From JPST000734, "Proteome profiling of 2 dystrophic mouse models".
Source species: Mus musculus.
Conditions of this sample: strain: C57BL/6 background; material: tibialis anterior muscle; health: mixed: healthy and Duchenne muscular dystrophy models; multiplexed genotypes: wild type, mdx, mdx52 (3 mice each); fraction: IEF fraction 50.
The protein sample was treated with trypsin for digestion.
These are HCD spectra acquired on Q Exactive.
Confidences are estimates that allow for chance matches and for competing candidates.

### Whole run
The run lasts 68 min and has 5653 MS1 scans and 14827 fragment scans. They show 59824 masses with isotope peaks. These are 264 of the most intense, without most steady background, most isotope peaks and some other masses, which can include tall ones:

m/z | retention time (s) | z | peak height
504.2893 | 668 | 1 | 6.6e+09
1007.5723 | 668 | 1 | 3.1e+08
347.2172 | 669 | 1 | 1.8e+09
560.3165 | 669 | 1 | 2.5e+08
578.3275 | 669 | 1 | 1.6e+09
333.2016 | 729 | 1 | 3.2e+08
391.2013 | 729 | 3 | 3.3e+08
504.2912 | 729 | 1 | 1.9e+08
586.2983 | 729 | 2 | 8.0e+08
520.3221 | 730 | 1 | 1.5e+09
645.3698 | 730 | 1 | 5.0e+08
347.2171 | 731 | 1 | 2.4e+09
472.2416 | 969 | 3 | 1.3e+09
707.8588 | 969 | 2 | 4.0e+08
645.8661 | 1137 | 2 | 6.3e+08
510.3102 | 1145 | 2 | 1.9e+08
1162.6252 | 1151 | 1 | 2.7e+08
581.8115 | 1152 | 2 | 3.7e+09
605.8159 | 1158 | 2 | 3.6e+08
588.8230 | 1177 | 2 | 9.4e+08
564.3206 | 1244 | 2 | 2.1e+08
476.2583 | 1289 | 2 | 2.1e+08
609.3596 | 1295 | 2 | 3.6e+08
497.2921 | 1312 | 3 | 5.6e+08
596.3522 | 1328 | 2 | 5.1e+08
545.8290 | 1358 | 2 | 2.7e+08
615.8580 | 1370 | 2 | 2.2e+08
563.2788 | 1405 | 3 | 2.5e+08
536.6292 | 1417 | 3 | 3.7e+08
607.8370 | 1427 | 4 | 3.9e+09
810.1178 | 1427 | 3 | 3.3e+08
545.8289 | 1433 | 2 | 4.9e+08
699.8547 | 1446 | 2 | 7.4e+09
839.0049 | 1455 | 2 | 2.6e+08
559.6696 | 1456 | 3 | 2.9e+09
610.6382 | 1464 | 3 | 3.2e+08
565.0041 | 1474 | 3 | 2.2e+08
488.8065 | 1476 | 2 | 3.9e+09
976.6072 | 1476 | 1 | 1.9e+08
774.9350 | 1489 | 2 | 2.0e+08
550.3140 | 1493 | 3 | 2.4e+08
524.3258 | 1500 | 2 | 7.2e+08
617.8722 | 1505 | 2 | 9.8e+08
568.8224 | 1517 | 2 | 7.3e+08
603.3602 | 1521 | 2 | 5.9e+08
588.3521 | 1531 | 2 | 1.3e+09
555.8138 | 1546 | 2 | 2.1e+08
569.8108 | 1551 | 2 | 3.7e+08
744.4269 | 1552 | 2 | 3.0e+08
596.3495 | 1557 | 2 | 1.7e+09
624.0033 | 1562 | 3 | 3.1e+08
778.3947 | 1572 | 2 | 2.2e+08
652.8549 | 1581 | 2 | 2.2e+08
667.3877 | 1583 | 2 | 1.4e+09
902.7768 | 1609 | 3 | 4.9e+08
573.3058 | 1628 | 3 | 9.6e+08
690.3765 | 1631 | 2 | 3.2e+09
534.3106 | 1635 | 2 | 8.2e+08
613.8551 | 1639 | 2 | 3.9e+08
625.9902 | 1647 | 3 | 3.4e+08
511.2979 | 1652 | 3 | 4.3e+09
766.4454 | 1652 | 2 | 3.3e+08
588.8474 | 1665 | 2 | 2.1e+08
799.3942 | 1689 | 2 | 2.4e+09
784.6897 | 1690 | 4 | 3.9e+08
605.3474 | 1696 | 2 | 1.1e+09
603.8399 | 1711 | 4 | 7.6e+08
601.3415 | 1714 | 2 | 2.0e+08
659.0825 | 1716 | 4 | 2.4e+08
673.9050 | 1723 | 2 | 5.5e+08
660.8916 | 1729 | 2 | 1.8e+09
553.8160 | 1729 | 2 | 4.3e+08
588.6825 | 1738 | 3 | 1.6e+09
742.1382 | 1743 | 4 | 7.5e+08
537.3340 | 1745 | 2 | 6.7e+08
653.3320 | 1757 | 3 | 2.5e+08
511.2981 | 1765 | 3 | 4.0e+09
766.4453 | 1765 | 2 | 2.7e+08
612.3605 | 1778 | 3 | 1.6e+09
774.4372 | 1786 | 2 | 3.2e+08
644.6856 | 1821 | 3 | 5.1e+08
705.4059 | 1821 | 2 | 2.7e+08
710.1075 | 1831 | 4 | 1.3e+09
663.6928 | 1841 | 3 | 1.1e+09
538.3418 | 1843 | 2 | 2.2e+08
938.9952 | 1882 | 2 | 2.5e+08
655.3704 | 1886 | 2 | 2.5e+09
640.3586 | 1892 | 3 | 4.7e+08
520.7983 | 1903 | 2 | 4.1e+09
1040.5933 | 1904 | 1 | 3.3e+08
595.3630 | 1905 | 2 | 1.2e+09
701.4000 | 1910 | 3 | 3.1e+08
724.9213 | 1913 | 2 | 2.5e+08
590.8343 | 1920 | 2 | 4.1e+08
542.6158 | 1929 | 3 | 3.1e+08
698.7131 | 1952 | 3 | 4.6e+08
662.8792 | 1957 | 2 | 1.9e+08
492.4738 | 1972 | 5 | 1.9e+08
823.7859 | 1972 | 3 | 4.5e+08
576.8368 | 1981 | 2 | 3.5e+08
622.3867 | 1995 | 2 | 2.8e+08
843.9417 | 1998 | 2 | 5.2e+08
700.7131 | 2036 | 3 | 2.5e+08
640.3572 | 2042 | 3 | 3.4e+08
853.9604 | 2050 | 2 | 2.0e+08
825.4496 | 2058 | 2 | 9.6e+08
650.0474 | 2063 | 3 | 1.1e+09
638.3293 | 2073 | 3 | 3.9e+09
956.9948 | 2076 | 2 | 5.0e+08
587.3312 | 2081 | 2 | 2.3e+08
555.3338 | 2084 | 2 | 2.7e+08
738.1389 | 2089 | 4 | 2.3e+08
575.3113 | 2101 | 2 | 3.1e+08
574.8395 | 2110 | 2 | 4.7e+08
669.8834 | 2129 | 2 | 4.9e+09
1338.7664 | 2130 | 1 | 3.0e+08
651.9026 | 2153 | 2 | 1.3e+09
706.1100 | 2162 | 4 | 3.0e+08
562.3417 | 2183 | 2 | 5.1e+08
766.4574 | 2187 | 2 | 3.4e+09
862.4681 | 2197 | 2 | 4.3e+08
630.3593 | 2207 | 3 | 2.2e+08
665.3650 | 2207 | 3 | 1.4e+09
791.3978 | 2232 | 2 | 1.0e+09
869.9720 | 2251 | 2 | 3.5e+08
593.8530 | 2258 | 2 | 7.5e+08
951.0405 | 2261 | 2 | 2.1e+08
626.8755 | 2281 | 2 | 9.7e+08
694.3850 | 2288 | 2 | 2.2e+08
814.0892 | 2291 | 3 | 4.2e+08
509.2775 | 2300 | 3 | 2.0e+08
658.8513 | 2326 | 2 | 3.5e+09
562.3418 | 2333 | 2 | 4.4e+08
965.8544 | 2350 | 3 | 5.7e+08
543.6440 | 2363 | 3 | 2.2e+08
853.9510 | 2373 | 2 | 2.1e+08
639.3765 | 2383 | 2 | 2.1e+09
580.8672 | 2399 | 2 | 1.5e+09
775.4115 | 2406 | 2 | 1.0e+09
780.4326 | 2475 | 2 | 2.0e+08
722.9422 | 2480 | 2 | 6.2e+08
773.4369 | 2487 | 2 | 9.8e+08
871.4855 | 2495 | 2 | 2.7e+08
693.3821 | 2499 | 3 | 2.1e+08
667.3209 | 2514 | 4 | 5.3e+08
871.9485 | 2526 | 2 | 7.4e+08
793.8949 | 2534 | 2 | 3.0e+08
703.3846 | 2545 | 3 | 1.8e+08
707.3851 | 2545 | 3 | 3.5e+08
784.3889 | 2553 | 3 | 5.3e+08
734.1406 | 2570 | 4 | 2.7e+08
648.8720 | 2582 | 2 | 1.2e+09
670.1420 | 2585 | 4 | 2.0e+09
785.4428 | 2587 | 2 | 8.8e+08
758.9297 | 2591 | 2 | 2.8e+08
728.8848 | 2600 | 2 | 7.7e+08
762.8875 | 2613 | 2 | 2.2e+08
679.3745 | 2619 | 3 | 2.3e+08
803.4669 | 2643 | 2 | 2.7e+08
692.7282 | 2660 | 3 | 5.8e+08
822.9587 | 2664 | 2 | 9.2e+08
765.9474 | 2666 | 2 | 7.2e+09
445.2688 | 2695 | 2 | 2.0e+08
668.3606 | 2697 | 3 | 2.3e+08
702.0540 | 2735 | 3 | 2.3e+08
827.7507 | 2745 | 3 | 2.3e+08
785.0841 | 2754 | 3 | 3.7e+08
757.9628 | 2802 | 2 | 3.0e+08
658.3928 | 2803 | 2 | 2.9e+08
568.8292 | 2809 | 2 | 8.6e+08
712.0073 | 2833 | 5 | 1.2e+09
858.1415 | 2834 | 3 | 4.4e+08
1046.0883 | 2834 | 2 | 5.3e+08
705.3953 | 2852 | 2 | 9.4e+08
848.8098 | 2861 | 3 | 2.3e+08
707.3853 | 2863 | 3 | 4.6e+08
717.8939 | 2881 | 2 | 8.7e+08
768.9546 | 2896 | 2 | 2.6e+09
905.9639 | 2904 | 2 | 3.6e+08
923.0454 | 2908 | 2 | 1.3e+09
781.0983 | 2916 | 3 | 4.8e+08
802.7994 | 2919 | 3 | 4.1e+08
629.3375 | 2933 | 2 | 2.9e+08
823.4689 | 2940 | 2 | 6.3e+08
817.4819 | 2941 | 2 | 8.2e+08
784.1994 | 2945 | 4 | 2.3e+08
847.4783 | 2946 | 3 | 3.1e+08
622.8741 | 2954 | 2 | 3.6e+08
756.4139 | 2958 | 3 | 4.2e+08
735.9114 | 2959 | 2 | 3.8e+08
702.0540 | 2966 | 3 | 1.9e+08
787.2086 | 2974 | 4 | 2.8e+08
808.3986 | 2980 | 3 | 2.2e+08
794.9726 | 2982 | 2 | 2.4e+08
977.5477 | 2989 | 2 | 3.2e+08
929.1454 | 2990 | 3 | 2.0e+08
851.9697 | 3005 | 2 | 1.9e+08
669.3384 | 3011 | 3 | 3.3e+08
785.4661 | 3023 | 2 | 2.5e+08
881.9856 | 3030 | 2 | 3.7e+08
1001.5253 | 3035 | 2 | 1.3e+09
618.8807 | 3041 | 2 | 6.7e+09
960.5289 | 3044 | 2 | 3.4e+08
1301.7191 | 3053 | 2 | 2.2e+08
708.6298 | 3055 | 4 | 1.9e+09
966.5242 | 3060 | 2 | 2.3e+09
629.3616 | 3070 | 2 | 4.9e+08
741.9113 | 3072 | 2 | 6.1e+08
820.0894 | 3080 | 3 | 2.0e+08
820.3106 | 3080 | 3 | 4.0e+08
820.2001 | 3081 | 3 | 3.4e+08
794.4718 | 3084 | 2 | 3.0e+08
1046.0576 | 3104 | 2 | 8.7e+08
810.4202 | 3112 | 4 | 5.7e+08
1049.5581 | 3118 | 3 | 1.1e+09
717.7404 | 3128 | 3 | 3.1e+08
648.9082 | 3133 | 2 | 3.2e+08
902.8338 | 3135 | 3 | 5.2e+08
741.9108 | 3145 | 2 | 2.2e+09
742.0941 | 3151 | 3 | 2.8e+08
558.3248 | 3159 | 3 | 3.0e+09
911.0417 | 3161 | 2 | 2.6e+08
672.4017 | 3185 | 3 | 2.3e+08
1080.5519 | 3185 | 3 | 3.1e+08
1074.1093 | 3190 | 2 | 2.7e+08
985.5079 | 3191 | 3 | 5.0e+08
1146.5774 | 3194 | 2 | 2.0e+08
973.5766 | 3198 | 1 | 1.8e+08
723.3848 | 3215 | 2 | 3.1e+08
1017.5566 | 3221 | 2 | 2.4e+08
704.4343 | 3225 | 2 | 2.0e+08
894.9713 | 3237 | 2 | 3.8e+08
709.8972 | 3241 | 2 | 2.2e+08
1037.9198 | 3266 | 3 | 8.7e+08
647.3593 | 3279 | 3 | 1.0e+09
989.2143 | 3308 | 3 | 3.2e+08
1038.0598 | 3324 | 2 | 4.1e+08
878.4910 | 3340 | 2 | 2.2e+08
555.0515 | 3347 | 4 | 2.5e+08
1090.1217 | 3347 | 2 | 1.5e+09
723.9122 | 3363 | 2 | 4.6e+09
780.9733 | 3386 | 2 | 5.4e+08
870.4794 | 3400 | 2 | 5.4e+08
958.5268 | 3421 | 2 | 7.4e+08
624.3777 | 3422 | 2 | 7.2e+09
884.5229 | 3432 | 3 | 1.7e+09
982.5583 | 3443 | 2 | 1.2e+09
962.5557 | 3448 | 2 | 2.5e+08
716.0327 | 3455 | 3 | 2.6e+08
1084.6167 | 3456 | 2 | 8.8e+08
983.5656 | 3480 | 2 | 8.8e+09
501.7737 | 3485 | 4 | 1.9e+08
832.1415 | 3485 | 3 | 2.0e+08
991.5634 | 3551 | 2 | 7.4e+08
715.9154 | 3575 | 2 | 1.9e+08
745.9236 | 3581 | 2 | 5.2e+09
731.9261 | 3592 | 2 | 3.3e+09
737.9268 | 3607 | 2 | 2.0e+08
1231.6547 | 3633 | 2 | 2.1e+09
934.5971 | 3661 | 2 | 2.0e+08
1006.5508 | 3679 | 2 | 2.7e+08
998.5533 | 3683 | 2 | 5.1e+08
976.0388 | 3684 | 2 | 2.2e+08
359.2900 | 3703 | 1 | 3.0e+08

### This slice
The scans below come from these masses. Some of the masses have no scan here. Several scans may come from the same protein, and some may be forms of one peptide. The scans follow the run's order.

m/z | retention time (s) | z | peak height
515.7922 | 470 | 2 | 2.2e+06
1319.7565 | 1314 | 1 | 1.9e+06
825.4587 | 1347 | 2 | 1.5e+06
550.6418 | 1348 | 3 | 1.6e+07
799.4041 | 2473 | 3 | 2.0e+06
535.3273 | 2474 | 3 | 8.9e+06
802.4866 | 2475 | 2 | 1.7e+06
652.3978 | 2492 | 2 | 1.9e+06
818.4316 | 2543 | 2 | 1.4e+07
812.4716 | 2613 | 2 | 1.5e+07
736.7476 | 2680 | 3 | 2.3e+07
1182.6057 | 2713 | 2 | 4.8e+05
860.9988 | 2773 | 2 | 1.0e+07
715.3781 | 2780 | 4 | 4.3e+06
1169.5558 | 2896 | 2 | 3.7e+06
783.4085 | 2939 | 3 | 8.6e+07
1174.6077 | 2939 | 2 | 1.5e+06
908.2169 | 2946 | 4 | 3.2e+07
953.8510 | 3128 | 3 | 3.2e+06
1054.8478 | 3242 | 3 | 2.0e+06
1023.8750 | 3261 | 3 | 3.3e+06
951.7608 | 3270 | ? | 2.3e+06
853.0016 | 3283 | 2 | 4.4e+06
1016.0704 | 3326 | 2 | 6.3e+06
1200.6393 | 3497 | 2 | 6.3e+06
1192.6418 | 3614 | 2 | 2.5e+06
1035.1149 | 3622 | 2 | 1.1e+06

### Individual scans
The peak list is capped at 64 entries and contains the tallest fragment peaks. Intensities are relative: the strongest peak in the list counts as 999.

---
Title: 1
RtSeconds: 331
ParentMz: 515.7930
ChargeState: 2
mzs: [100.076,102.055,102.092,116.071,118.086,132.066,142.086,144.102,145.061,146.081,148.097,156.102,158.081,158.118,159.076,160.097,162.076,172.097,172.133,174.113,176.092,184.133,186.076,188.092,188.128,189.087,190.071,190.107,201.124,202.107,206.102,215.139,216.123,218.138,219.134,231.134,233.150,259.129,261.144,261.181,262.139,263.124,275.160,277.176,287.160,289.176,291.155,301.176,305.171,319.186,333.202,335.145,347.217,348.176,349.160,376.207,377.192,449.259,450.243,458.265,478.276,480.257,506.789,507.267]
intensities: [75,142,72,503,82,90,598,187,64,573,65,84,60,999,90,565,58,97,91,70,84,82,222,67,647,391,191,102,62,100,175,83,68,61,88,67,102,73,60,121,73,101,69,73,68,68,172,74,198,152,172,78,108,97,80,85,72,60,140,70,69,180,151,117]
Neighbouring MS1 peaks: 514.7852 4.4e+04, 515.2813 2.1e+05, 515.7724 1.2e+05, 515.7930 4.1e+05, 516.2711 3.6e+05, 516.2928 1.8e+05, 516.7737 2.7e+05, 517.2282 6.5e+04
Best match: not identified

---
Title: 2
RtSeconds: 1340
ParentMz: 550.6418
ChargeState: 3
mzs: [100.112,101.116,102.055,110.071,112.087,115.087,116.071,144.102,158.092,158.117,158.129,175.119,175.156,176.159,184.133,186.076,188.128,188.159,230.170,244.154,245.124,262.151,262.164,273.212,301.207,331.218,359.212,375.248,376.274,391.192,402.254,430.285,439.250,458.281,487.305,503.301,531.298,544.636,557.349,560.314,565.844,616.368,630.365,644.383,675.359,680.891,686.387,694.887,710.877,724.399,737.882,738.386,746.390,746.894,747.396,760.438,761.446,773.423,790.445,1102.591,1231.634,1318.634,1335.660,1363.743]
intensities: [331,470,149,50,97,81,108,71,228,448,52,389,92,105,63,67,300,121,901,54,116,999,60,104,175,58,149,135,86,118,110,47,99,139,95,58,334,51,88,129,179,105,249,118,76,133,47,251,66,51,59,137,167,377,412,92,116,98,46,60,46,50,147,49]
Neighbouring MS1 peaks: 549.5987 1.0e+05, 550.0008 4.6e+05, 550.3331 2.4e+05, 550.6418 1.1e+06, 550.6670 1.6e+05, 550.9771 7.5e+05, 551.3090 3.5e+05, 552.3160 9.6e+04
Best match: (tmt)-ATELEK(tmt)EESR - almost certain
From: Troponin I, fast skeletal muscle (Tnni2, P13412)
Ions assigned: 262.15 [y2]; 230.17 [tag ion]; 175.12 [y1]; 531.30 [b3]; 694.89 [b8(2+)]; 630.37 [b7(2+)]; 158.09 [y1-17]; 565.84 [b6(2+)]; 301.21 [b1]; 102.06 [E immonium]; 560.31 [y7(2+)]; 644.38 [b4]; 391.19 [y3]; 245.12 [y2-17]; 402.25 [b2]; 273.21 [a1]; 439.25 [y5(2+)]; 773.42 [b5]; 112.09 [R-17 immonium]; 675.36 [y9(2+)]; 1102.59 [y7-17]; 503.30 [a3]; 544.64 [parent-18(3+)]; 1231.63 [y8-17]

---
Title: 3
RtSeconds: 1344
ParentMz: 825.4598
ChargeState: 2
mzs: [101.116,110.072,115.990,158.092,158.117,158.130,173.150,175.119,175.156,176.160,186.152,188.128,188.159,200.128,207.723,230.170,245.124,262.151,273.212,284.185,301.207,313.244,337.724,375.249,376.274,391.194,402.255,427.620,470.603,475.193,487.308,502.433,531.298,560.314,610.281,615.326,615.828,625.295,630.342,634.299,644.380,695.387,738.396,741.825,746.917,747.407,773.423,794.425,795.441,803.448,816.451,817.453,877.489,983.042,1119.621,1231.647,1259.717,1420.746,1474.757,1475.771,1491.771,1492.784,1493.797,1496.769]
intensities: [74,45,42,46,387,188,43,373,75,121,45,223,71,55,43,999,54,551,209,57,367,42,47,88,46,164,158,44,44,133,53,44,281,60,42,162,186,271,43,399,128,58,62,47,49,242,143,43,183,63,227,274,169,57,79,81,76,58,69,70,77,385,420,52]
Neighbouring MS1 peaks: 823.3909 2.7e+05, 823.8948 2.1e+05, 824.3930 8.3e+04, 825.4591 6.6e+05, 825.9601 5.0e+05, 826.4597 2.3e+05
Same neutral mass as scan 2, in a different charge state and at about the same time. Recurring here: that scan's b2, b3, b4, b5, y1, y2, y3 and y7(2+).
Best match: (tmt)-ATELEK(tmt)EESR - almost certain
From: Troponin I, fast skeletal muscle (Tnni2, P13412)
Ions assigned: 230.17 [tag ion]; 262.15 [y2]; 175.12 [y1]; 301.21 [b1]; 531.30 [b3]; 816.45 [parent-18(2+)]; 273.21 [a1]; 615.83 [y8-18(2+)]; 877.49 [y5]; 391.19 [y3]; 402.26 [b2]; 773.42 [b5]; 644.38 [b4]; 1231.65 [y8-17]; 1119.62 [y7]; 1259.72 [b7]; 738.40 [b9(2+)]; 560.31 [y7(2+)]; 245.12 [y2-17]; 158.09 [y1-17]

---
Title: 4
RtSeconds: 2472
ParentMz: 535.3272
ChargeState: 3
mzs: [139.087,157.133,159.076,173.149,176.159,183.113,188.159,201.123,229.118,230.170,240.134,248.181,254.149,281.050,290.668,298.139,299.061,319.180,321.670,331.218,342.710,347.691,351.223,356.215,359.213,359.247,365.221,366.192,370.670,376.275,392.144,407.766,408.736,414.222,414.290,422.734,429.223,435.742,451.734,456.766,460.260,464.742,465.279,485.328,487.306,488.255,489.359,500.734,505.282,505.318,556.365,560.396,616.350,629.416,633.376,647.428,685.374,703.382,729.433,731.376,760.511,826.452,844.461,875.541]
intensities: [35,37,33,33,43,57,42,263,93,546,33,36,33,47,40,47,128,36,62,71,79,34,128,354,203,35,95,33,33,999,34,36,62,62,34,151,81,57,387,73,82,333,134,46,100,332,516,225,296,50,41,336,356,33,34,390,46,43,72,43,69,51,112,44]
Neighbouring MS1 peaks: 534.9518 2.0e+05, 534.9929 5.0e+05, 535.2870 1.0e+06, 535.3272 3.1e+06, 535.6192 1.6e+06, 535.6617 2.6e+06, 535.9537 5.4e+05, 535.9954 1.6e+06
Best match: EEK(tmt)IDLSAIK(tmt) - almost certain
From: Myosin light chain 1/3, skeletal muscle isoform (Myl1, P05977)
Ions assigned: 376.28 [y1]; 230.17 [tag ion]; 489.36 [y2]; 647.43 [y4]; 616.35 [b3]; 356.22 [b4-18(2+)]; 560.40 [y3]; 201.12 [int. LS]; 422.73 [b5(2+)]; 844.46 [b5]; 487.31 [int. EK(tmt)]; 365.22 [b4(2+)]; 229.12 [int. ID]; 729.43 [b4]; 760.51 [y5]; 414.22 [b5-17(2+)]; 183.11 [int. LS-18]; 826.45 [b5-18]; 875.54 [y6]; 359.25 [y1-17]; 159.08 [int. SA]; 629.42 [y4-18]

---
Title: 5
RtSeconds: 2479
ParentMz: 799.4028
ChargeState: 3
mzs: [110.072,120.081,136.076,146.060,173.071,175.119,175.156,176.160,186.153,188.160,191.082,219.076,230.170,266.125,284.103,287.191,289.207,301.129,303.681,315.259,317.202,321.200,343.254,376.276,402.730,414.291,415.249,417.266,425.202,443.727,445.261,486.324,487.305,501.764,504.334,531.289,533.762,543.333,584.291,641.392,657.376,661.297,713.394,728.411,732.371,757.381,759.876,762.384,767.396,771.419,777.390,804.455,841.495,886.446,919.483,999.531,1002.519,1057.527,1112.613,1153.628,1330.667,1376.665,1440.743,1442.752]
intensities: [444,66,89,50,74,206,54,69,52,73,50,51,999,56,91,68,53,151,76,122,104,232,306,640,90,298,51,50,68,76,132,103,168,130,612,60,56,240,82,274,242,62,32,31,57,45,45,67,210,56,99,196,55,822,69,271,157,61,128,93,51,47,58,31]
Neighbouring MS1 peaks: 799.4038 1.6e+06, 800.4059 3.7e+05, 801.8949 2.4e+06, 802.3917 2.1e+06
Best match: (tmt)-IAENNDLLW(diox)M(ox)DYHQK(tmt) - highly likely
From: Myc box-dependent-interacting protein 1 (Bin1, O08539)
Ions assigned: 230.17 [tag ion]; 886.45 [b6]; 376.28 [y1]; 504.33 [y2]; 110.07 [H immonium]; 343.25 [b1]; 414.29 [b2]; 641.39 [y3]; 999.53 [b7]; 657.38 [b4]; 543.33 [b3]; 321.20 [y3(2+)]; 804.46 [y4]; 487.31 [y2-17]; 1002.52 [y6-64]; 301.13 [int. YH]; 501.76 [y6-64(2+)]; 1112.61 [b8]; 315.26 [a1]; 486.32 [y2-18]; 402.73 [y4(2+)]; 136.08 [Y immonium]; 919.48 [y5]; 771.42 [b5]; 533.76 [y6(2+)]; 266.13 [int. HQ]

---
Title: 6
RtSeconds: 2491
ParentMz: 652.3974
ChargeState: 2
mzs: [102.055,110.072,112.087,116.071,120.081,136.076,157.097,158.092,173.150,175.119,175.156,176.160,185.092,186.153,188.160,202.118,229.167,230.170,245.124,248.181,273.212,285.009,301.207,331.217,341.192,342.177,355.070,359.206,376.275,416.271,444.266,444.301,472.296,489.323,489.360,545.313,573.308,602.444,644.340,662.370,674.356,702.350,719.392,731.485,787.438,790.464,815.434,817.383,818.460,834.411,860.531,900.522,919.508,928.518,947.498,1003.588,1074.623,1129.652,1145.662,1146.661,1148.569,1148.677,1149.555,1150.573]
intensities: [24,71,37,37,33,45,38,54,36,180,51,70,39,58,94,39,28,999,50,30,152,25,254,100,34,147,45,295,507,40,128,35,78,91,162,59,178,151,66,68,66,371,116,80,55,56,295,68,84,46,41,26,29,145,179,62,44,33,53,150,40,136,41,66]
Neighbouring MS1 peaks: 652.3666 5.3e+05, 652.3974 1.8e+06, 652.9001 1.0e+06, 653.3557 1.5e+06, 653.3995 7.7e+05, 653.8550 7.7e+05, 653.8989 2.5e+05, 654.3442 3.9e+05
Best match: (tmt)-AE(me)EELIK(tmt) - highly likely
From: Myc box-dependent-interacting protein 1 (Bin1, O08539) (or a close relative)
Ions assigned: 230.17 [tag ion]; 376.28 [y1]; 702.35 [b4]; 815.43 [b5]; 301.21 [b1]; 573.31 [b3]; 489.36 [y2]; 273.21 [a1]; 602.44 [y3]; 928.52 [b6]; 444.27 [b2]; 731.49 [y4]; 674.36 [a4]; 1003.59 [y6]; 545.31 [a3]; 787.44 [a5]; 860.53 [y5]; 416.27 [a2]; 900.52 [a6]; 102.06 [E immonium]

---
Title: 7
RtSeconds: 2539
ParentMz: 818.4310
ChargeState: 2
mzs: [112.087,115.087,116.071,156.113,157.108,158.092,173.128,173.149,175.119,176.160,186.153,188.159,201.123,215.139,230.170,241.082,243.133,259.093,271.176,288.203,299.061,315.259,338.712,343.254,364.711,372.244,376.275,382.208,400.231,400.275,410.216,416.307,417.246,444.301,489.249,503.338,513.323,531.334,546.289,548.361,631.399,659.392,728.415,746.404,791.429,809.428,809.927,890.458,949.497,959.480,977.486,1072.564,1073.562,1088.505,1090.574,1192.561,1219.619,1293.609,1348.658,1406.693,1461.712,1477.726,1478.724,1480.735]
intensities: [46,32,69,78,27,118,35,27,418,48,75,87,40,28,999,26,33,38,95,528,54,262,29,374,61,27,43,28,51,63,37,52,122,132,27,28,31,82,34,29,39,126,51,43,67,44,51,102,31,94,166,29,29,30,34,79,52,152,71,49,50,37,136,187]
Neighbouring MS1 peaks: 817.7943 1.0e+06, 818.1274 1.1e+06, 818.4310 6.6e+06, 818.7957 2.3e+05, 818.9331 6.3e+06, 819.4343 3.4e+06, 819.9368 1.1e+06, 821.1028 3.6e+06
Best match: (tmt)-LTSQC(cam)ASLEELR - almost certain
From: Protein adenylyltransferase SelO, mitochondrial (Selenoo, Q9DBC0)
Ions assigned: 230.17 [tag ion]; 288.20 [y2]; 175.12 [y1]; 343.25 [b1]; 315.26 [a1]; 977.49 [b7]; 1293.61 [y11]; 444.30 [b2]; 659.39 [b4]; 417.25 [y3]; 158.09 [y1-17]; 890.46 [b6]; 271.18 [y2-17]; 959.48 [b7-18]; 531.33 [b3]; 1192.56 [y10]; 1348.66 [b10]; 1219.62 [b9]; 416.31 [a2]; 809.93 [parent-18(2+)+i]; 112.09 [R-17 immonium]; 809.43 [parent-18(2+)]; 746.40 [y6]; 201.12 [int. SL]; 631.40 [a4]; 259.09 [int. EE]; 173.13 [int. SL-28]; 546.29 [y4]; 1090.57 [b8]; 243.13 [int. LE]; 513.32 [b3-18]; 949.50 [a7]; 1088.51 [y9-17]; 1073.56 [b8-18+i]; 1072.56 [b8-18]; 503.34 [a3]; 215.14 [int. LE-28]; 157.11 [y1-18]; 241.08 [int. EE-18]

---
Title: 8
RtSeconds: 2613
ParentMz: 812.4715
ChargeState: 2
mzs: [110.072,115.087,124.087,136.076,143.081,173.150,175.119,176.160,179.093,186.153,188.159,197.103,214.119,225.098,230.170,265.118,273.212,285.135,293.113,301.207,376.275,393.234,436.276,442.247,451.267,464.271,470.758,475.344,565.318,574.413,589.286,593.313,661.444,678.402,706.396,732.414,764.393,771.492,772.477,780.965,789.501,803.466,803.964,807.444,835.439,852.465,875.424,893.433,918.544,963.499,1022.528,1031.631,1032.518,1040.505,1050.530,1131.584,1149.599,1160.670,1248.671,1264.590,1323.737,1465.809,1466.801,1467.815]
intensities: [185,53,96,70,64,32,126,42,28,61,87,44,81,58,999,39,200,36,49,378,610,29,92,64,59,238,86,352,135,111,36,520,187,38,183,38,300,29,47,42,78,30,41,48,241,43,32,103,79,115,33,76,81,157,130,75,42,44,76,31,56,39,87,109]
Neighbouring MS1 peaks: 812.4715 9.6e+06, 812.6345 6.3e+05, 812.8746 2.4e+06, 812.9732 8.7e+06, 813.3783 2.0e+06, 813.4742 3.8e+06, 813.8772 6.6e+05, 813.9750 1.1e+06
Best match: (tmt)-AYELEQSVVK(tmt) - almost certain
From: Phosphorylase b kinase regulatory subunit alpha, skeletal muscle isoform (Phka1, P18826)
Ions assigned: 230.17 [tag ion]; 376.28 [y1]; 593.31 [b3]; 301.21 [b1]; 475.34 [y2]; 835.44 [b5]; 464.27 [b2]; 273.21 [a1]; 661.44 [y4]; 706.40 [b4]; 565.32 [a3]; 1050.53 [b7]; 963.50 [b6]; 574.41 [y3]; 436.28 [a2]; 1032.52 [b7-18]; 918.54 [y6]; 789.50 [y5]; 1248.67 [b9]; 1031.63 [y7]; 1131.58 [b8-18]; 136.08 [Y immonium]; 451.27 [y6-17(2+)]; 1323.74 [y9]; 293.11 [int. YE]; 807.44 [a5]; 772.48 [y5-17]; 1160.67 [y8]; 1149.60 [b8]; 803.96 [parent-17(2+)]; 265.12 [int. YE-28]; 678.40 [a4]; 1022.53 [a7]; 803.47 [parent-18(2+)]; 771.49 [y5-18]

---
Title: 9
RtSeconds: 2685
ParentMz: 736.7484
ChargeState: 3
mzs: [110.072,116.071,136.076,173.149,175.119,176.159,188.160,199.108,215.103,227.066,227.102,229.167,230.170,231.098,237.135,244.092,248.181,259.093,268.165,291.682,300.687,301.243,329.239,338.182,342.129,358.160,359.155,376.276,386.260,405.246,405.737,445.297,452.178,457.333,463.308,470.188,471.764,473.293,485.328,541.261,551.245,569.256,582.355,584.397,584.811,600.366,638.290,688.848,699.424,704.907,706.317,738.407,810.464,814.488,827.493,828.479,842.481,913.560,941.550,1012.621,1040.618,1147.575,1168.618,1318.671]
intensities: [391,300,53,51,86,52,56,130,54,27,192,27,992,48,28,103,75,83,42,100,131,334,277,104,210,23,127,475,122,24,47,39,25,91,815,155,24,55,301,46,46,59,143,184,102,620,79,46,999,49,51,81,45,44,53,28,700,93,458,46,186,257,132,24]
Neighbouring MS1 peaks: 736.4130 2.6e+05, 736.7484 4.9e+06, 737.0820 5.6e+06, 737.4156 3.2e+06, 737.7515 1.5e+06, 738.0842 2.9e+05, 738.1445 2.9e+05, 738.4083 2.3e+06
Best match: (tmt)-VGVVDE(me)VVPEDQVHSK(tmt) - more likely than not / (tmt)-VGVVD(me)EVVPEDQVHSK(tmt) - less likely
The fragments leave the site open.
From: Enoyl-CoA delta isomerase 1, mitochondrial (Eci1, P42125)
Ions assigned for the leading candidate: 699.42 [b5]; 230.17 [tag ion]; 463.31 [y2]; 842.48 [b6]; 600.37 [y3]; 376.28 [y1]; 941.55 [b7]; 110.07 [H immonium]; 301.24 [a1]; 485.33 [b3]; 329.24 [b1]; 342.13 [int. PED]; 227.10 [int. PE]; 1040.62 [b8]; 584.40 [b4]; 470.19 [int. PEDQ]; 582.36 [y3-18]; 1168.62 [y8]; 300.69 [y3(2+)]; 199.11 [int. PE-28]; 386.26 [b2]; 244.09 [int. DQ]; 584.81 [y8(2+)]; 291.68 [y3-18(2+)]; 913.56 [a7]; 457.33 [a3]; 259.09 [int. DE(me)]; 569.26 [int. PEDQV]; 215.10 [int. VD]; 827.49 [y5]; 706.32 [int. PEDQVH]; 231.10 [int. DE(me)-28]; 405.74 [y5-17(2+)]; 1012.62 [a8]; 810.46 [y5-17]; 814.49 [a6]; 445.30 [y2-18]; 237.14 [int. VH]; 471.76 [y6(2+)]; 405.25 [y5-18(2+)]; 358.16 [int. VDE(me)]

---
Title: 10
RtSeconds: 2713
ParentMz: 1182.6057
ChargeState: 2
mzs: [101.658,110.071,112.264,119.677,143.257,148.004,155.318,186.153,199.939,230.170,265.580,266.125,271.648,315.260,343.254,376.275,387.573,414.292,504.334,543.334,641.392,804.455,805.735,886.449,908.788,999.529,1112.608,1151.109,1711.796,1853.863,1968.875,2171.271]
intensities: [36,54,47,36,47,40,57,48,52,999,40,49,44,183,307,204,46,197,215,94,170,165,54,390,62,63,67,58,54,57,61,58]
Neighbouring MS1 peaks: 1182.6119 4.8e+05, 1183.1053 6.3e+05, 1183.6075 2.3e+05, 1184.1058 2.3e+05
Compared with scan 5, this peptide measures about 31.99 Da lighter. Recurring here: scan 5's b3, b6, b7, b8, y1, y2, y3 and y4.
Best match: (tmt)-IAENNDLLWM(ox)DYHQK(tmt) - almost certain
From: Myc box-dependent-interacting protein 1 (Bin1, O08539)
Ions assigned: 230.17 [tag ion]; 886.45 [b6]; 343.25 [b1]; 504.33 [y2]; 376.28 [y1]; 414.29 [b2]; 315.26 [a1]; 641.39 [y3]; 804.46 [y4]; 543.33 [b3]; 1112.61 [b8]; 999.53 [b7]; 110.07 [H immonium]; 266.13 [int. HQ]

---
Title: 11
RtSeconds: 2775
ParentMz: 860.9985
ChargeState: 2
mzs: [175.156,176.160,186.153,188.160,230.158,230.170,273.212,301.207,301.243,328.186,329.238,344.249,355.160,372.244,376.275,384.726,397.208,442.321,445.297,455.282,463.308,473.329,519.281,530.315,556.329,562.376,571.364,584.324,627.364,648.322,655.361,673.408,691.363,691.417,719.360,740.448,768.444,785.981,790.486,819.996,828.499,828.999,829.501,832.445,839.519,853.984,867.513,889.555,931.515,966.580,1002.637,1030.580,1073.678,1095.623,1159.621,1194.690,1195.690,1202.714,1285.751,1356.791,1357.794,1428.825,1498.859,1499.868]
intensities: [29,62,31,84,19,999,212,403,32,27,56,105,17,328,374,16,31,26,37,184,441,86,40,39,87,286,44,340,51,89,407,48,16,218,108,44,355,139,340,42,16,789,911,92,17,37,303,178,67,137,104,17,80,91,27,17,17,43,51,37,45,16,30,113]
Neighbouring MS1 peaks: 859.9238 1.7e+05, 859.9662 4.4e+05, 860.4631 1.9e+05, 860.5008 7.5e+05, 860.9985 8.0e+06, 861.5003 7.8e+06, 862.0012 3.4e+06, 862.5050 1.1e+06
Best match: (tmt)-AAM(ox)EALVVEVSK(tmt) - almost certain
From: ATP-dependent RNA helicase A (Dhx9, O70133)
Ions assigned: 230.17 [tag ion]; 829.50 [parent-64(2+)+i]; 829.00 [parent-64(2+)]; 463.31 [y2]; 655.36 [b5-64]; 301.21 [b1]; 376.28 [y1]; 768.44 [b6-64]; 584.32 [b4-64]; 790.49 [y5]; 372.24 [b2]; 867.51 [b7-64]; 562.38 [y3]; 691.42 [y4]; 273.21 [a1]; 455.28 [b3-64]; 889.56 [y6]; 966.58 [b8-64]; 719.36 [b5]; 344.25 [a2]; 1002.64 [y7]; 832.45 [b6]; 1095.62 [b9-64]; 648.32 [b4]; 1073.68 [y8]; 931.52 [b7]; 1285.75 [y10-64]; 673.41 [y4-18]; 1357.79 [y11-64+i]; 1202.71 [y9]; 519.28 [b3]; 445.30 [y2-18]; 1356.79 [y11-64]; 1159.62 [b9]; 328.19 [int. VVE]; 1030.58 [b8]; 1195.69 [b10-64+i]; 1194.69 [b10-64]; 691.36 [a5]

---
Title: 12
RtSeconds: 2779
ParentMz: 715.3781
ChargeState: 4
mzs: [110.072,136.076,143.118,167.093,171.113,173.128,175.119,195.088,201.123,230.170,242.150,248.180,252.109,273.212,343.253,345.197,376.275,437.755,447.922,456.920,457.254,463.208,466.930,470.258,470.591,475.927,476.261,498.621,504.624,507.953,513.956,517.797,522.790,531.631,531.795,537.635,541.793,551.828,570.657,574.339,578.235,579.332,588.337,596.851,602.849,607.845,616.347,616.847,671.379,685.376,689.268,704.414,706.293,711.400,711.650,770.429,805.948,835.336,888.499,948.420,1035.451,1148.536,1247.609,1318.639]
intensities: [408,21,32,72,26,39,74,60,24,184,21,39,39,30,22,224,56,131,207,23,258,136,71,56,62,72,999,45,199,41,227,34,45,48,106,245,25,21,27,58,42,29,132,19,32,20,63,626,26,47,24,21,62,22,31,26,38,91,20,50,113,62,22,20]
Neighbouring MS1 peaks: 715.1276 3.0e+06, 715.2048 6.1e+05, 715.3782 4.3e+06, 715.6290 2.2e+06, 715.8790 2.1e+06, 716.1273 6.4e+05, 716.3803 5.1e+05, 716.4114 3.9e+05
Best match: (tmt)-N(deam)GK(tmt)DSTIGHGLAVLSLEQDC(cam)QR as its M+1 isotope - highly likely
From: Transforming, acidic coiled-coil containing protein 2 (Tacc2, E9Q8T1)
Ions assigned: 476.26 [b10(3+)]; 616.85 [b8(2+)]; 110.07 [H immonium]; 457.25 [b9(3+)]; 537.64 [b12(3+)]; 513.96 [b11(3+)]; 345.20 [b1]; 230.17 [tag ion]; 463.21 [y3]; 588.34 [b7(2+)]; 437.76 [b4(2+)]; 1035.45 [y8]; 531.80 [b6(2+)]; 835.34 [y6]; 175.12 [y1]; 167.09 [int. GH-28]; 1148.54 [y9]; 706.29 [y5]; 195.09 [int. GH]; 948.42 [y7]; 685.38 [b9(2+)]; 522.79 [b6-18(2+)]; 578.24 [y4]; 173.13 [int. LS-28]; 252.11 [int. GHG]; 805.95 [b12(2+)]; 143.12 [int. IG-28]; 579.33 [b7-18(2+)]; 570.66 [b13(3+)]; 770.43 [b11(2+)]; 171.11 [int. IG]; 201.12 [int. LS]; 689.27 [y5-17]; 1247.61 [y10]; 242.15 [int. GLA]; 607.85 [b8-18(2+)]; 1318.64 [y11]

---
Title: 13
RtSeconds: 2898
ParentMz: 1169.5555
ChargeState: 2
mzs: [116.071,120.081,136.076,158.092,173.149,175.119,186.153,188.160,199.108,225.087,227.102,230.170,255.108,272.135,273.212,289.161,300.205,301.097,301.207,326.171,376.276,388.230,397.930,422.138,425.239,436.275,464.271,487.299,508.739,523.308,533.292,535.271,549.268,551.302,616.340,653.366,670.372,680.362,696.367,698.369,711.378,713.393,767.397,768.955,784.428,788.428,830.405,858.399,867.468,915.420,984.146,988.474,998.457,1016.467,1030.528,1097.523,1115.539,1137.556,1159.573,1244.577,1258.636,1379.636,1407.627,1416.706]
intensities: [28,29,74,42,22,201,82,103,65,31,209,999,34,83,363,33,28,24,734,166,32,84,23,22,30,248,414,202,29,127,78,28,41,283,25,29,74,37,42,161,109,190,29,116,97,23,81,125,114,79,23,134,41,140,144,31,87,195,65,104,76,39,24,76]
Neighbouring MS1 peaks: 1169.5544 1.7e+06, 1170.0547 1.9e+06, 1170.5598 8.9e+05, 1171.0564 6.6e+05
Best match: (tmt)-AYSFC(cam)GTVEYM(ox)APEVVNR - almost certain
From: Ribosomal protein S6 kinase alpha-3 (Rps6ka3, P18654) (or a close relative)
Ions assigned: 230.17 [tag ion]; 301.21 [b1]; 464.27 [b2]; 273.21 [a1]; 551.30 [b3]; 436.28 [a2]; 227.10 [int. PE]; 487.30 [y4]; 175.12 [y1]; 1137.56 [parent-64(2+)]; 713.39 [y6]; 326.17 [int. PEV]; 698.37 [b4]; 1030.53 [y9-64]; 1016.47 [b7]; 988.47 [a7]; 523.31 [a3]; 858.40 [b5]; 867.47 [y8-64]; 1244.58 [b9]; 784.43 [y7]; 1115.54 [b8]; 388.23 [y3]; 272.14 [y2-17]; 830.41 [a5]; 915.42 [b6]; 533.29 [b3-18]; 1416.71 [y13-64]; 1258.64 [y11-64]; 136.08 [Y immonium]; 670.37 [a4]; 199.11 [int. PE-28]; 1159.57 [y10-64]; 696.37 [y6-17]; 158.09 [y1-17]; 998.46 [b7-18]; 680.36 [b4-18]; 289.16 [y2]; 1097.52 [b8-18]; 425.24 [int. PEVV]; 767.40 [y7-17]; 120.08 [F immonium]; 616.34 [y5]

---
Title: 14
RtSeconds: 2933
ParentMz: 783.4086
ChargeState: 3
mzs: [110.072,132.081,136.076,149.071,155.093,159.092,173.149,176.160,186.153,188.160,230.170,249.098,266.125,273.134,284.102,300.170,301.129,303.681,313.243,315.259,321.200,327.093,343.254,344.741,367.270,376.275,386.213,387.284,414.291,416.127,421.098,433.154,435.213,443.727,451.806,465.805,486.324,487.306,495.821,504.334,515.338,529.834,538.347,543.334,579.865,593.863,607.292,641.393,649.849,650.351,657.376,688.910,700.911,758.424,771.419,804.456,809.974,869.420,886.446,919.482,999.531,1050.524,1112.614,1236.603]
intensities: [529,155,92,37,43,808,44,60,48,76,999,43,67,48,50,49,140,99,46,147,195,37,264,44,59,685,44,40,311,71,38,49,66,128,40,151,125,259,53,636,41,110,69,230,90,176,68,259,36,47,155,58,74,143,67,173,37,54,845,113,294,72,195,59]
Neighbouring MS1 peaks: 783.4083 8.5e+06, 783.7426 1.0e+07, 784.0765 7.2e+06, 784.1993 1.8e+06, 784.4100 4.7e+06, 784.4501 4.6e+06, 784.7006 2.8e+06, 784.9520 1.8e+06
Against scan 10, this peptide measures about 15.99 Da lighter. Recurring here: that scan's b3, b6, b7, b8, y1, y2, y3 and y4.
Best match: (tmt)-IAENNDLLWMDYHQK(tmt) - almost certain
From: Myc box-dependent-interacting protein 1 (Bin1, O08539)
Ions assigned: 230.17 [tag ion]; 886.45 [b6]; 159.09 [W immonium]; 376.28 [y1]; 504.33 [y2]; 110.07 [H immonium]; 414.29 [b2]; 999.53 [b7]; 343.25 [b1]; 641.39 [y3]; 487.31 [y2-17]; 543.33 [b3]; 1112.61 [b8]; 321.20 [y3(2+)]; 804.46 [y4]; 657.38 [b4]; 315.26 [a1]; 301.13 [int. YH]; 486.32 [y2-18]; 919.48 [y5]; 136.08 [Y immonium]; 1050.52 [y6]; 771.42 [b5]; 266.13 [int. HQ]; 1236.60 [y7]; 869.42 [b6-17]; 433.15 [int. WMD]; 300.17 [int. LW]; 273.13 [int. YH-28]; 515.34 [a3]

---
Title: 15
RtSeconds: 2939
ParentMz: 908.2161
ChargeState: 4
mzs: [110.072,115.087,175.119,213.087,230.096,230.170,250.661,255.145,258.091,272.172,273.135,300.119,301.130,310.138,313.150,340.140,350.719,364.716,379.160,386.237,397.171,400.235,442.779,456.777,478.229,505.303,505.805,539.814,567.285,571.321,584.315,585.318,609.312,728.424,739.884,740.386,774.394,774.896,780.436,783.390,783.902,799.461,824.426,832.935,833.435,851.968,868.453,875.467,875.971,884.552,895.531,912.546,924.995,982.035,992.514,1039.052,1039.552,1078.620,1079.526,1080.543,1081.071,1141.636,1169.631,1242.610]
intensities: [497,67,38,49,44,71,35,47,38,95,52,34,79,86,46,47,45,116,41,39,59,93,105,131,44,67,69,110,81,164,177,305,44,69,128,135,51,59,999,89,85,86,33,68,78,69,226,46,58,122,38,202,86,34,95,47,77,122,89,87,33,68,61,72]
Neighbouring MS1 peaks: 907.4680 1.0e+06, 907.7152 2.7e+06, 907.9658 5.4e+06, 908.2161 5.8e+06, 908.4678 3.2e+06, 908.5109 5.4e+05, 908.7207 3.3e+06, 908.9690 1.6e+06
Best match: (tmt)-NRVEALPC(cam)PPDSVALLDTAHYSPDPVPTNPR as its M+2 isotope - almost certain
From: Transforming, acidic coiled-coil containing protein 2 (Tacc2, E9Q8T1)
Ions assigned: 780.44 [y7]; 110.07 [H immonium]; 585.32 [b8(2+)]; 868.45 [b14(2+)]; 912.55 [b6]; 584.32 [y5]; 740.39 [b11(2+)+i]; 456.78 [b6(2+)]; 739.88 [b11(2+)]; 884.55 [a6]; 364.72 [b4(2+)]; 272.17 [y2]; 992.51 [y9]; 400.24 [b5(2+)]; 310.14 [int. PPD]; 799.46 [b5]; 925.00 [b15(2+)]; 567.29 [y5-17]; 301.13 [int. HY]; 833.44 [b13(2+)+i]; 1039.55 [b17(2+)+i]; 1242.61 [y11]; 230.17 [tag ion]; 728.42 [b4]; 505.81 [b7(2+)+i]; 1141.64 [a8]; 832.94 [b13(2+)]; 505.30 [b7(2+)]; 1169.63 [b8]; 774.90 [b12-18(2+)+i]; 397.17 [int. PPDS]; 273.14 [int. HY-28]; 774.39 [b12-18(2+)]; 213.09 [int. PD]; 255.15 [y2-17]; 1039.05 [b17(2+)]; 313.15 [int. PTN]; 230.10 [int. PC(cam)-28]; 175.12 [y1]; 258.09 [int. PC(cam)]; 250.66 [b2(2+)]; 300.12 [int. PDS]; 1081.07 [b18-17(2+)]; 824.43 [b13-17(2+)]

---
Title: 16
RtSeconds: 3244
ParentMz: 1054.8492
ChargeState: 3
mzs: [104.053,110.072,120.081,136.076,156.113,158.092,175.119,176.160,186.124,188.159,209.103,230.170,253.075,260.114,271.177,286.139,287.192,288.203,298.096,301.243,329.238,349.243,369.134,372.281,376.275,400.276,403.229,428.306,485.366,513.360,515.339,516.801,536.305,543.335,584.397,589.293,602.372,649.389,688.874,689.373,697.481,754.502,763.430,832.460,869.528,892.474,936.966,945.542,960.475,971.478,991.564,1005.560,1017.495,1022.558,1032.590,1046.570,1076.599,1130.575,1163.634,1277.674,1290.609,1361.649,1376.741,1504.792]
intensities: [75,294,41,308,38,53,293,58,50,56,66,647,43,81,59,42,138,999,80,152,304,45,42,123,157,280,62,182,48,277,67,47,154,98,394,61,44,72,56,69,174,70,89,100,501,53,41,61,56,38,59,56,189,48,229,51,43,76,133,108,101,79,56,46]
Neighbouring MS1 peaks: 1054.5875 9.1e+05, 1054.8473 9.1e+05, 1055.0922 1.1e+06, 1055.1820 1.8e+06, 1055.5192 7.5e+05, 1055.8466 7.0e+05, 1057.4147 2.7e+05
Best match: (tmt)-GLLALGDYMNVQC(cam)HAC(cam)IGGTNVGEDIR - almost certain
From: Eukaryotic initiation factor 4A-III (Eif4a3, Q91VC3)
Ions assigned: 288.20 [y2]; 230.17 [tag ion]; 869.53 [b7]; 584.40 [b4]; 136.08 [Y immonium]; 110.07 [H immonium]; 175.12 [y1]; 400.28 [b2]; 513.36 [b3]; 1032.59 [b8]; 1017.50 [y10]; 697.48 [b5]; 287.19 [b1]; 1163.63 [b9]; 372.28 [a2]; 1277.67 [b10]; 1290.61 [y12]; 298.10 [int. C(cam)H]; 1361.65 [y13]; 1130.58 [y11]; 104.05 [M immonium]; 754.50 [b6]; 209.10 [int. HA]; 403.23 [y3]; 589.29 [y5]; 271.18 [y2-17]; 1376.74 [b11]; 960.48 [y9]; 158.09 [y1-17]; 485.37 [a3]; 1504.79 [b12]; 286.14 [int. LGD]; 369.13 [int. C(cam)HA]; 936.97 [b15(2+)]
Another precursor seems to contribute: (tmt)-VVSSTELSALENIC(cam)K(tmt), 2+, precursor 1054.59. Ions: 376.28 [y1]; 428.31 [b2]; 515.34 [b3]; 536.31 [y2]; 602.37 [b4]; 649.39 [y3]; 763.43 [y4]; 832.46 [b6]; 892.47 [y5]; 945.54 [b7]; 1005.56 [y6]; 1076.60 [y7]

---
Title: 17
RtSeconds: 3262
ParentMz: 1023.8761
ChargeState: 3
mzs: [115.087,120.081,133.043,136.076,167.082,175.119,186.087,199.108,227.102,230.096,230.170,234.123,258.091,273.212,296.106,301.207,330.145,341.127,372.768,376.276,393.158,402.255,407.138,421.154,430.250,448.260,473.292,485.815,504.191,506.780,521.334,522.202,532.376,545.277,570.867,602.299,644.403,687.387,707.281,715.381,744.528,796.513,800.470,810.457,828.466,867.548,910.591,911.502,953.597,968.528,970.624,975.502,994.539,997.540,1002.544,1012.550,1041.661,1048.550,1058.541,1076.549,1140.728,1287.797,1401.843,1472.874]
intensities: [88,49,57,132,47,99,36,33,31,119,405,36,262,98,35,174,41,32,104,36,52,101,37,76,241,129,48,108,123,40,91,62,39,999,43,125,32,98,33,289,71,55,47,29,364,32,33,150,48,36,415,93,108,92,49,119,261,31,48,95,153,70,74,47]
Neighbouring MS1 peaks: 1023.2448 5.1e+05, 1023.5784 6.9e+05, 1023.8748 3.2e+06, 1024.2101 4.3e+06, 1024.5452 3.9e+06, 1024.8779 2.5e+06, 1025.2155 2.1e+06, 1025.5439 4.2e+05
Best match: (tmt)-AEN(deam)GLLM(ox)TPC(cam)YTANFVAPEVLK(tmt)R - almost certain
From: Ribosomal protein S6 kinase alpha-3 (Rps6ka3, P18654) (or a close relative)
Ions assigned: 545.28 [b3]; 970.62 [y6]; 230.17 [tag ion]; 828.47 [b6]; 715.38 [b5]; 258.09 [int. PC(cam)]; 1041.66 [y7]; 430.25 [b2]; 301.21 [b1]; 1140.73 [y8]; 911.50 [b7-64]; 136.08 [Y immonium]; 602.30 [b4]; 1012.55 [b8-64]; 230.10 [int. PC(cam)-28]; 485.82 [y6(2+)]; 372.77 [y4(2+)]; 402.26 [a2]; 175.12 [y1]; 273.21 [a1]; 687.39 [a5]; 1076.55 [b8]; 975.50 [b7]; 997.54 [y15(2+)]; 521.33 [y7(2+)]; 421.15 [int. PC(cam)Y]; 1401.84 [y10]; 744.53 [y4]; 1287.80 [y9]; 522.20 [int. TPC(cam)Y]; 133.04 [C(cam) immonium]; 796.51 [int. PEVLK(tmt)]; 1002.54 [parent-64(3+)]; 120.08 [F immonium]; 1058.54 [b8-18]; 953.60 [y6-17]; 1472.87 [y11]; 800.47 [a6]; 570.87 [y8(2+)]; 532.38 [y2]; 186.09 [int. AN]; 199.11 [int. TP]; 707.28 [int. PC(cam)YTAN]; 644.40 [y9(2+)]; 1048.55 [a8]; 227.10 [int. PE]; 810.46 [b6-18]

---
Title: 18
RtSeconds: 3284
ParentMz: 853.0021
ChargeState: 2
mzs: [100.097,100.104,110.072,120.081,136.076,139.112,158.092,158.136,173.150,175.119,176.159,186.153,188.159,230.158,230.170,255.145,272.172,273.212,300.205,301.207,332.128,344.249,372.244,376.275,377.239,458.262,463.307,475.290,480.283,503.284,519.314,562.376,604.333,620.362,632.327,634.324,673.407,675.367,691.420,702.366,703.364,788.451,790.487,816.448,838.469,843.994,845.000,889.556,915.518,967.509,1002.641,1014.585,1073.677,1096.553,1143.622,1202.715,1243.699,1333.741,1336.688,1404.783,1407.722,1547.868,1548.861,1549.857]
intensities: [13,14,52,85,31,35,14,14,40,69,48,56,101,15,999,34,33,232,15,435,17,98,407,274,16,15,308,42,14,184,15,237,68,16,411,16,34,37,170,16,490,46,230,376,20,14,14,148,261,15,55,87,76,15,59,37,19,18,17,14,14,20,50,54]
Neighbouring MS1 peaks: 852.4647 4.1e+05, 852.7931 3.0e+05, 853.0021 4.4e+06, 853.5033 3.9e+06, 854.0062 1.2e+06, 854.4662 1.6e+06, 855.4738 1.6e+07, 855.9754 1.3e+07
Relative to scan 11, this peptide measures about 15.99 Da lighter. Recurring here: that scan's y2, y3, y4, y5, y6, y7, y8 and y9. Moved by the same mass: scan 11's b3 to 503.28, b4 to 632.33, b5 to 703.36, b6 to 816.45, b7 to 915.52.
Best match: (tmt)-AAMEALVVEVSK(tmt) - almost certain
From: ATP-dependent RNA helicase A (Dhx9, O70133)
Ions assigned: 230.17 [tag ion]; 703.36 [b5]; 301.21 [b1]; 632.33 [b4]; 372.24 [b2]; 816.45 [b6]; 463.31 [y2]; 376.28 [y1]; 915.52 [b7]; 562.38 [y3]; 273.21 [a1]; 790.49 [y5]; 503.28 [b3]; 691.42 [y4]; 889.56 [y6]; 344.25 [a2]; 1014.59 [b8]; 1073.68 [y8]; 604.33 [a4]; 1143.62 [b9]; 1002.64 [y7]; 788.45 [a6]; 475.29 [a3]; 1202.72 [y9]; 675.37 [a5]; 673.41 [y4-18]; 332.13 [int. AME]; 843.99 [parent-18(2+)]; 1404.78 [y11]

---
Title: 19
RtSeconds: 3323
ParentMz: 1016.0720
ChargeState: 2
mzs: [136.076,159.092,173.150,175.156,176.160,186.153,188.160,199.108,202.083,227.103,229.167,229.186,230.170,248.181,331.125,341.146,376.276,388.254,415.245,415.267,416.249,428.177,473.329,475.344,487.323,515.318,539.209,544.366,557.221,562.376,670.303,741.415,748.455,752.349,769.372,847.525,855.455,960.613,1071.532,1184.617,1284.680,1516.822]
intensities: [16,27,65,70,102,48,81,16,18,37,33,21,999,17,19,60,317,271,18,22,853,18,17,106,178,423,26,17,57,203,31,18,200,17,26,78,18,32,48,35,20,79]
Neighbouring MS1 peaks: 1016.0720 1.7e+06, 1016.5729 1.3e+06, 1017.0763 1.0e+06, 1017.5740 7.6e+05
Best match: (tmt)-WVPENSEIVWSVK(tmt) - almost certain
From: AP-1 complex subunit mu-1 (Ap1m1, P35585)
Ions assigned: 230.17 [tag ion]; 416.25 [b1]; 515.32 [b2]; 376.28 [y1]; 388.25 [a1]; 562.38 [y3]; 748.46 [y4]; 487.32 [a2]; 475.34 [y2]; 1516.82 [y11]; 847.53 [y5]; 341.15 [int. PEN]; 557.22 [int. PENSE]; 1071.53 [b7]; 227.10 [int. PE]; 1184.62 [b8]; 960.61 [y6]; 670.30 [int. PENSEI]; 159.09 [W immonium]; 331.13 [int. ENS]; 741.42 [b4]; 202.08 [int. NS]; 855.46 [b5]; 428.18 [int. PENS]; 544.37 [y3-18]; 199.11 [int. PE-28]

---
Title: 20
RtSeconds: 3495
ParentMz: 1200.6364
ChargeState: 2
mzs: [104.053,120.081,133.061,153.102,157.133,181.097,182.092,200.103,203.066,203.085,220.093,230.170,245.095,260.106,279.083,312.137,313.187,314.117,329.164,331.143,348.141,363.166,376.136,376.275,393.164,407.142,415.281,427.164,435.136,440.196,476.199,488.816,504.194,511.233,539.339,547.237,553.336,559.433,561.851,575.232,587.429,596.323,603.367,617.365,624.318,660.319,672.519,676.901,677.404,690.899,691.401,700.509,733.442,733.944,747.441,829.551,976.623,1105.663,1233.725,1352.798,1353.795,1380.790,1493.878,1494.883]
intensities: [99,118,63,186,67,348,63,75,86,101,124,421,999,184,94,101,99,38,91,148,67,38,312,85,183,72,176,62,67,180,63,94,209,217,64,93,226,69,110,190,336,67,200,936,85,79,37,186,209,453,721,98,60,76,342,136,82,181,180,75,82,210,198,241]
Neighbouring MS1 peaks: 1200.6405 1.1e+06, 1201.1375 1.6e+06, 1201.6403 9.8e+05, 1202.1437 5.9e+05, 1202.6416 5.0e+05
Best match: (tmt)-K(tmt)IEFEQFLPM(ox)MQAISN - about even / (tmt)-K(tmt)IEFEQFLPMM(ox)QAISN - about even
The fragments leave the site open.
From: Myosin light chain 1/3, skeletal muscle isoform (Myl1, P05977)
Ions assigned for the leading candidate: 230.17 [tag ion]; 747.44 [b8(2+)]; 587.43 [b1]; 376.14 [int. PM(ox)M]; 1494.88 [b8+i]; 1380.79 [b7]; 504.19 [int. PM(ox)MQ]; 1493.88 [b8]; 575.23 [int. PM(ox)MQA]; 1105.66 [b5]; 1233.73 [b6]; 331.14 [int. MQA]; 829.55 [b3]; 220.09 [y2]; 120.08 [F immonium]; 313.19 [int. QAI]; 104.05 [M immonium]; 700.51 [b2]; 203.07 [y2-17]; 976.62 [b4]; 1353.80 [a7+i]; 1352.80 [a7]; 407.14 [int. M(ox)MQ]; 559.43 [a1]; 133.06 [y1]; 672.52 [a2]

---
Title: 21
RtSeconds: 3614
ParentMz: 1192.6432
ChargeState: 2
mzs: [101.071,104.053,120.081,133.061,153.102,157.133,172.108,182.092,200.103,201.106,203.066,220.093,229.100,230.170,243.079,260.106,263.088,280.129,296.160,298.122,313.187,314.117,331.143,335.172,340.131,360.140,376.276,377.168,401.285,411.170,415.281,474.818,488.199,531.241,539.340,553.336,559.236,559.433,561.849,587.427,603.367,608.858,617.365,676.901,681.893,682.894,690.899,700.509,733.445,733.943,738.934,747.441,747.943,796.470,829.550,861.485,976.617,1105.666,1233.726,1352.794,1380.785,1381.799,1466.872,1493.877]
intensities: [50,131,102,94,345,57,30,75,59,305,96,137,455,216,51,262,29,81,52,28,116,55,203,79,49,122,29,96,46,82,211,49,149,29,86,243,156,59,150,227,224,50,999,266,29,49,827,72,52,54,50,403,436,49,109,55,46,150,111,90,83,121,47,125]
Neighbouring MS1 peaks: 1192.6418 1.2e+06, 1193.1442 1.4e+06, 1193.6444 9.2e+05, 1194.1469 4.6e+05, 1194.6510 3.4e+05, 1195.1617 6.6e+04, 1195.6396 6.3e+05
Best match: (tmt)-K(tmt)IEFEQFLPMMQAISN - almost certain
From: Myosin light chain 1/3, skeletal muscle isoform (Myl1, P05977)
Ions assigned: 747.94 [b8(2+)+i]; 747.44 [b8(2+)]; 587.43 [b1]; 230.17 [tag ion]; 331.14 [int. MQA]; 559.24 [int. PMMQA]; 1105.67 [b5]; 488.20 [int. PMMQ]; 220.09 [y2]; 104.05 [M immonium]; 1493.88 [b8]; 360.14 [int. PMM]; 1381.80 [b7+i]; 313.19 [int. QAI]; 1233.73 [b6]; 829.55 [b3]; 120.08 [F immonium]; 203.07 [y2-17]; 133.06 [y1]; 1352.79 [a7]; 1380.79 [b7]; 700.51 [b2]; 559.43 [a1]; 861.49 [b10(2+)]; 738.93 [b8-17(2+)]; 101.07 [Q immonium]; 976.62 [b4]

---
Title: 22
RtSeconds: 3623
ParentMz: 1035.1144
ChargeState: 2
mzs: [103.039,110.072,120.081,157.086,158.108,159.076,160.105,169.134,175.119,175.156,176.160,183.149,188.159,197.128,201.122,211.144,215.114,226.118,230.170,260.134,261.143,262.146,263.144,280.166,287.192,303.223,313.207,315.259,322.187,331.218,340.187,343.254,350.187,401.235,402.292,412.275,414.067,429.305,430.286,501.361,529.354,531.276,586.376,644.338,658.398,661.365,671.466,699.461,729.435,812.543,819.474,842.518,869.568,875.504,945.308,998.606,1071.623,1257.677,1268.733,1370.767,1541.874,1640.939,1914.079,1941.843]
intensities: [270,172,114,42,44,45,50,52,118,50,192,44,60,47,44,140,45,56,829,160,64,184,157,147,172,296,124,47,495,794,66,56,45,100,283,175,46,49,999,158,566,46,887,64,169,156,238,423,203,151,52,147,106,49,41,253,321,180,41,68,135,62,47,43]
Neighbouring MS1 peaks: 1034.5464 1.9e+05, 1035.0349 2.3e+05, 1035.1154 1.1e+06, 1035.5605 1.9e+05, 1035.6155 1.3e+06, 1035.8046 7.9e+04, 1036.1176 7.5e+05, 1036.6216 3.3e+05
Best match: (tmt)-TVVGILGEPVTLPLEFR - almost certain
From: T-lymphocyte surface antigen Ly-9 (Ly9, Q01965)
Ions assigned: 430.29 [b2]; 586.38 [b4]; 230.17 [tag ion]; 331.22 [b1]; 529.35 [b3]; 322.19 [y2]; 699.46 [b5]; 1071.62 [y9]; 303.22 [a1]; 402.29 [a2]; 998.61 [b8]; 671.47 [a5]; 1257.68 [y11]; 412.28 [b2-18]; 501.36 [a3]; 661.37 [y5]; 812.54 [b6]; 211.14 [int. LP]; 175.12 [y1]; 120.08 [F immonium]; 869.57 [b7]; 1370.77 [y12]; 340.19 [int. PLE]; 644.34 [y5-17]; 169.13 [int. PV-28]; 875.50 [y7]; 197.13 [int. PV]; 183.15 [int. LP-28]; 201.12 [int. VT]

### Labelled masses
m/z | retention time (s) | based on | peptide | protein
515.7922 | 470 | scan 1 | no label | -
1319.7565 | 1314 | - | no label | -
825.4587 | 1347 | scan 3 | (tmt)-ATELEK(tmt)EESR | Tnni2
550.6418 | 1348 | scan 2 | (tmt)-ATELEK(tmt)EESR | Tnni2
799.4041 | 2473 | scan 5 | (tmt)-IAENNDLLW(diox)M(ox)DYHQK(tmt) | Bin1
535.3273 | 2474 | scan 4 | EEK(tmt)IDLSAIK(tmt) | Myl1
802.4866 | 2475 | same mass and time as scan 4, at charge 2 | EEK(tmt)IDLSAIK(tmt) | Myl1
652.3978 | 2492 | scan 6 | (tmt)-AE(me)EELIK(tmt) | Bin1 (or a close relative)
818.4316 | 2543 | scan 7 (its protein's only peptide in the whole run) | (tmt)-LTSQC(cam)ASLEELR | Selenoo (rests on one peptide)
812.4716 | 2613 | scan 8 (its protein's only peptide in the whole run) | (tmt)-AYELEQSVVK(tmt) | Phka1 (rests on one peptide)
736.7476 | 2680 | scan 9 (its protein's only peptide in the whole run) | (tmt)-VGVVDE(me)VVPEDQVHSK(tmt) (site uncertain) | Eci1 (rests on one peptide)
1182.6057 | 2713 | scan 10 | (tmt)-IAENNDLLWM(ox)DYHQK(tmt) | Bin1
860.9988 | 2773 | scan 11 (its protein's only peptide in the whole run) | (tmt)-AAM(ox)EALVVEVSK(tmt) | Dhx9 (rests on one peptide)
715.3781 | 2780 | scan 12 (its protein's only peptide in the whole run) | (tmt)-N(deam)GK(tmt)DSTIGHGLAVLSLEQDC(cam)QR as its M+1 isotope | Tacc2 (rests on one peptide)
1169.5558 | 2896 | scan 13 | (tmt)-AYSFC(cam)GTVEYM(ox)APEVVNR | Rps6ka3 (or a close relative)
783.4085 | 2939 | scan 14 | (tmt)-IAENNDLLWMDYHQK(tmt) | Bin1
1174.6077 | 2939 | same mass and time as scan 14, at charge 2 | (tmt)-IAENNDLLWMDYHQK(tmt) | Bin1
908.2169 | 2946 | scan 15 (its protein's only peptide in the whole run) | (tmt)-NRVEALPC(cam)PPDSVALLDTAHYSPDPVPTNPR as its M+2 isotope | Tacc2 (rests on one peptide)
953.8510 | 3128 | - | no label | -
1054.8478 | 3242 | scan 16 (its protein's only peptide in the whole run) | (tmt)-GLLALGDYMNVQC(cam)HAC(cam)IGGTNVGEDIR | Eif4a3 (rests on one peptide)
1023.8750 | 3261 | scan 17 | (tmt)-AEN(deam)GLLM(ox)TPC(cam)YTANFVAPEVLK(tmt)R | Rps6ka3 (or a close relative)
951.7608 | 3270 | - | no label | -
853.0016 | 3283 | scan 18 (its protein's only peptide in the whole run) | (tmt)-AAMEALVVEVSK(tmt) | Dhx9 (rests on one peptide)
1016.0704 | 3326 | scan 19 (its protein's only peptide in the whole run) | (tmt)-WVPENSEIVWSVK(tmt) | Ap1m1 (rests on one peptide)
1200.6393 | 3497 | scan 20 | (tmt)-K(tmt)IEFEQFLPM(ox)MQAISN (site uncertain) | Myl1
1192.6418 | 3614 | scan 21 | (tmt)-K(tmt)IEFEQFLPMMQAISN | Myl1
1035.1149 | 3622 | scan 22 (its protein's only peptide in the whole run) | (tmt)-TVVGILGEPVTLPLEFR | Ly9 (rests on one peptide)

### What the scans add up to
- Scans 4, 20 and 21: 2 peptides of Myosin light chain 1/3, skeletal muscle isoform (Myl1, P05977). These scans cover residues 29-38 and 101-116 of its 188 residues.
- Scans 5, 6, 10 and 14: 2 peptides of Myc box-dependent-interacting protein 1 (Bin1, O08539). These scans cover residues 103-117 and 205-211 of its 588 residues. 1 of the peptides could also come from a close relative.
- Scans 12 and 15: 2 peptides of Transforming, acidic coiled-coil containing protein 2 (Tacc2, E9Q8T1). These scans cover residues 752-773 and 993-1023 of its 2879 residues.
- Scans 13 and 17: 2 peptides of Ribosomal protein S6 kinase alpha-3 (Rps6ka3, P18654). These scans cover residues 225-242 and 570-592 of its 740 residues. Each could also come from a close relative.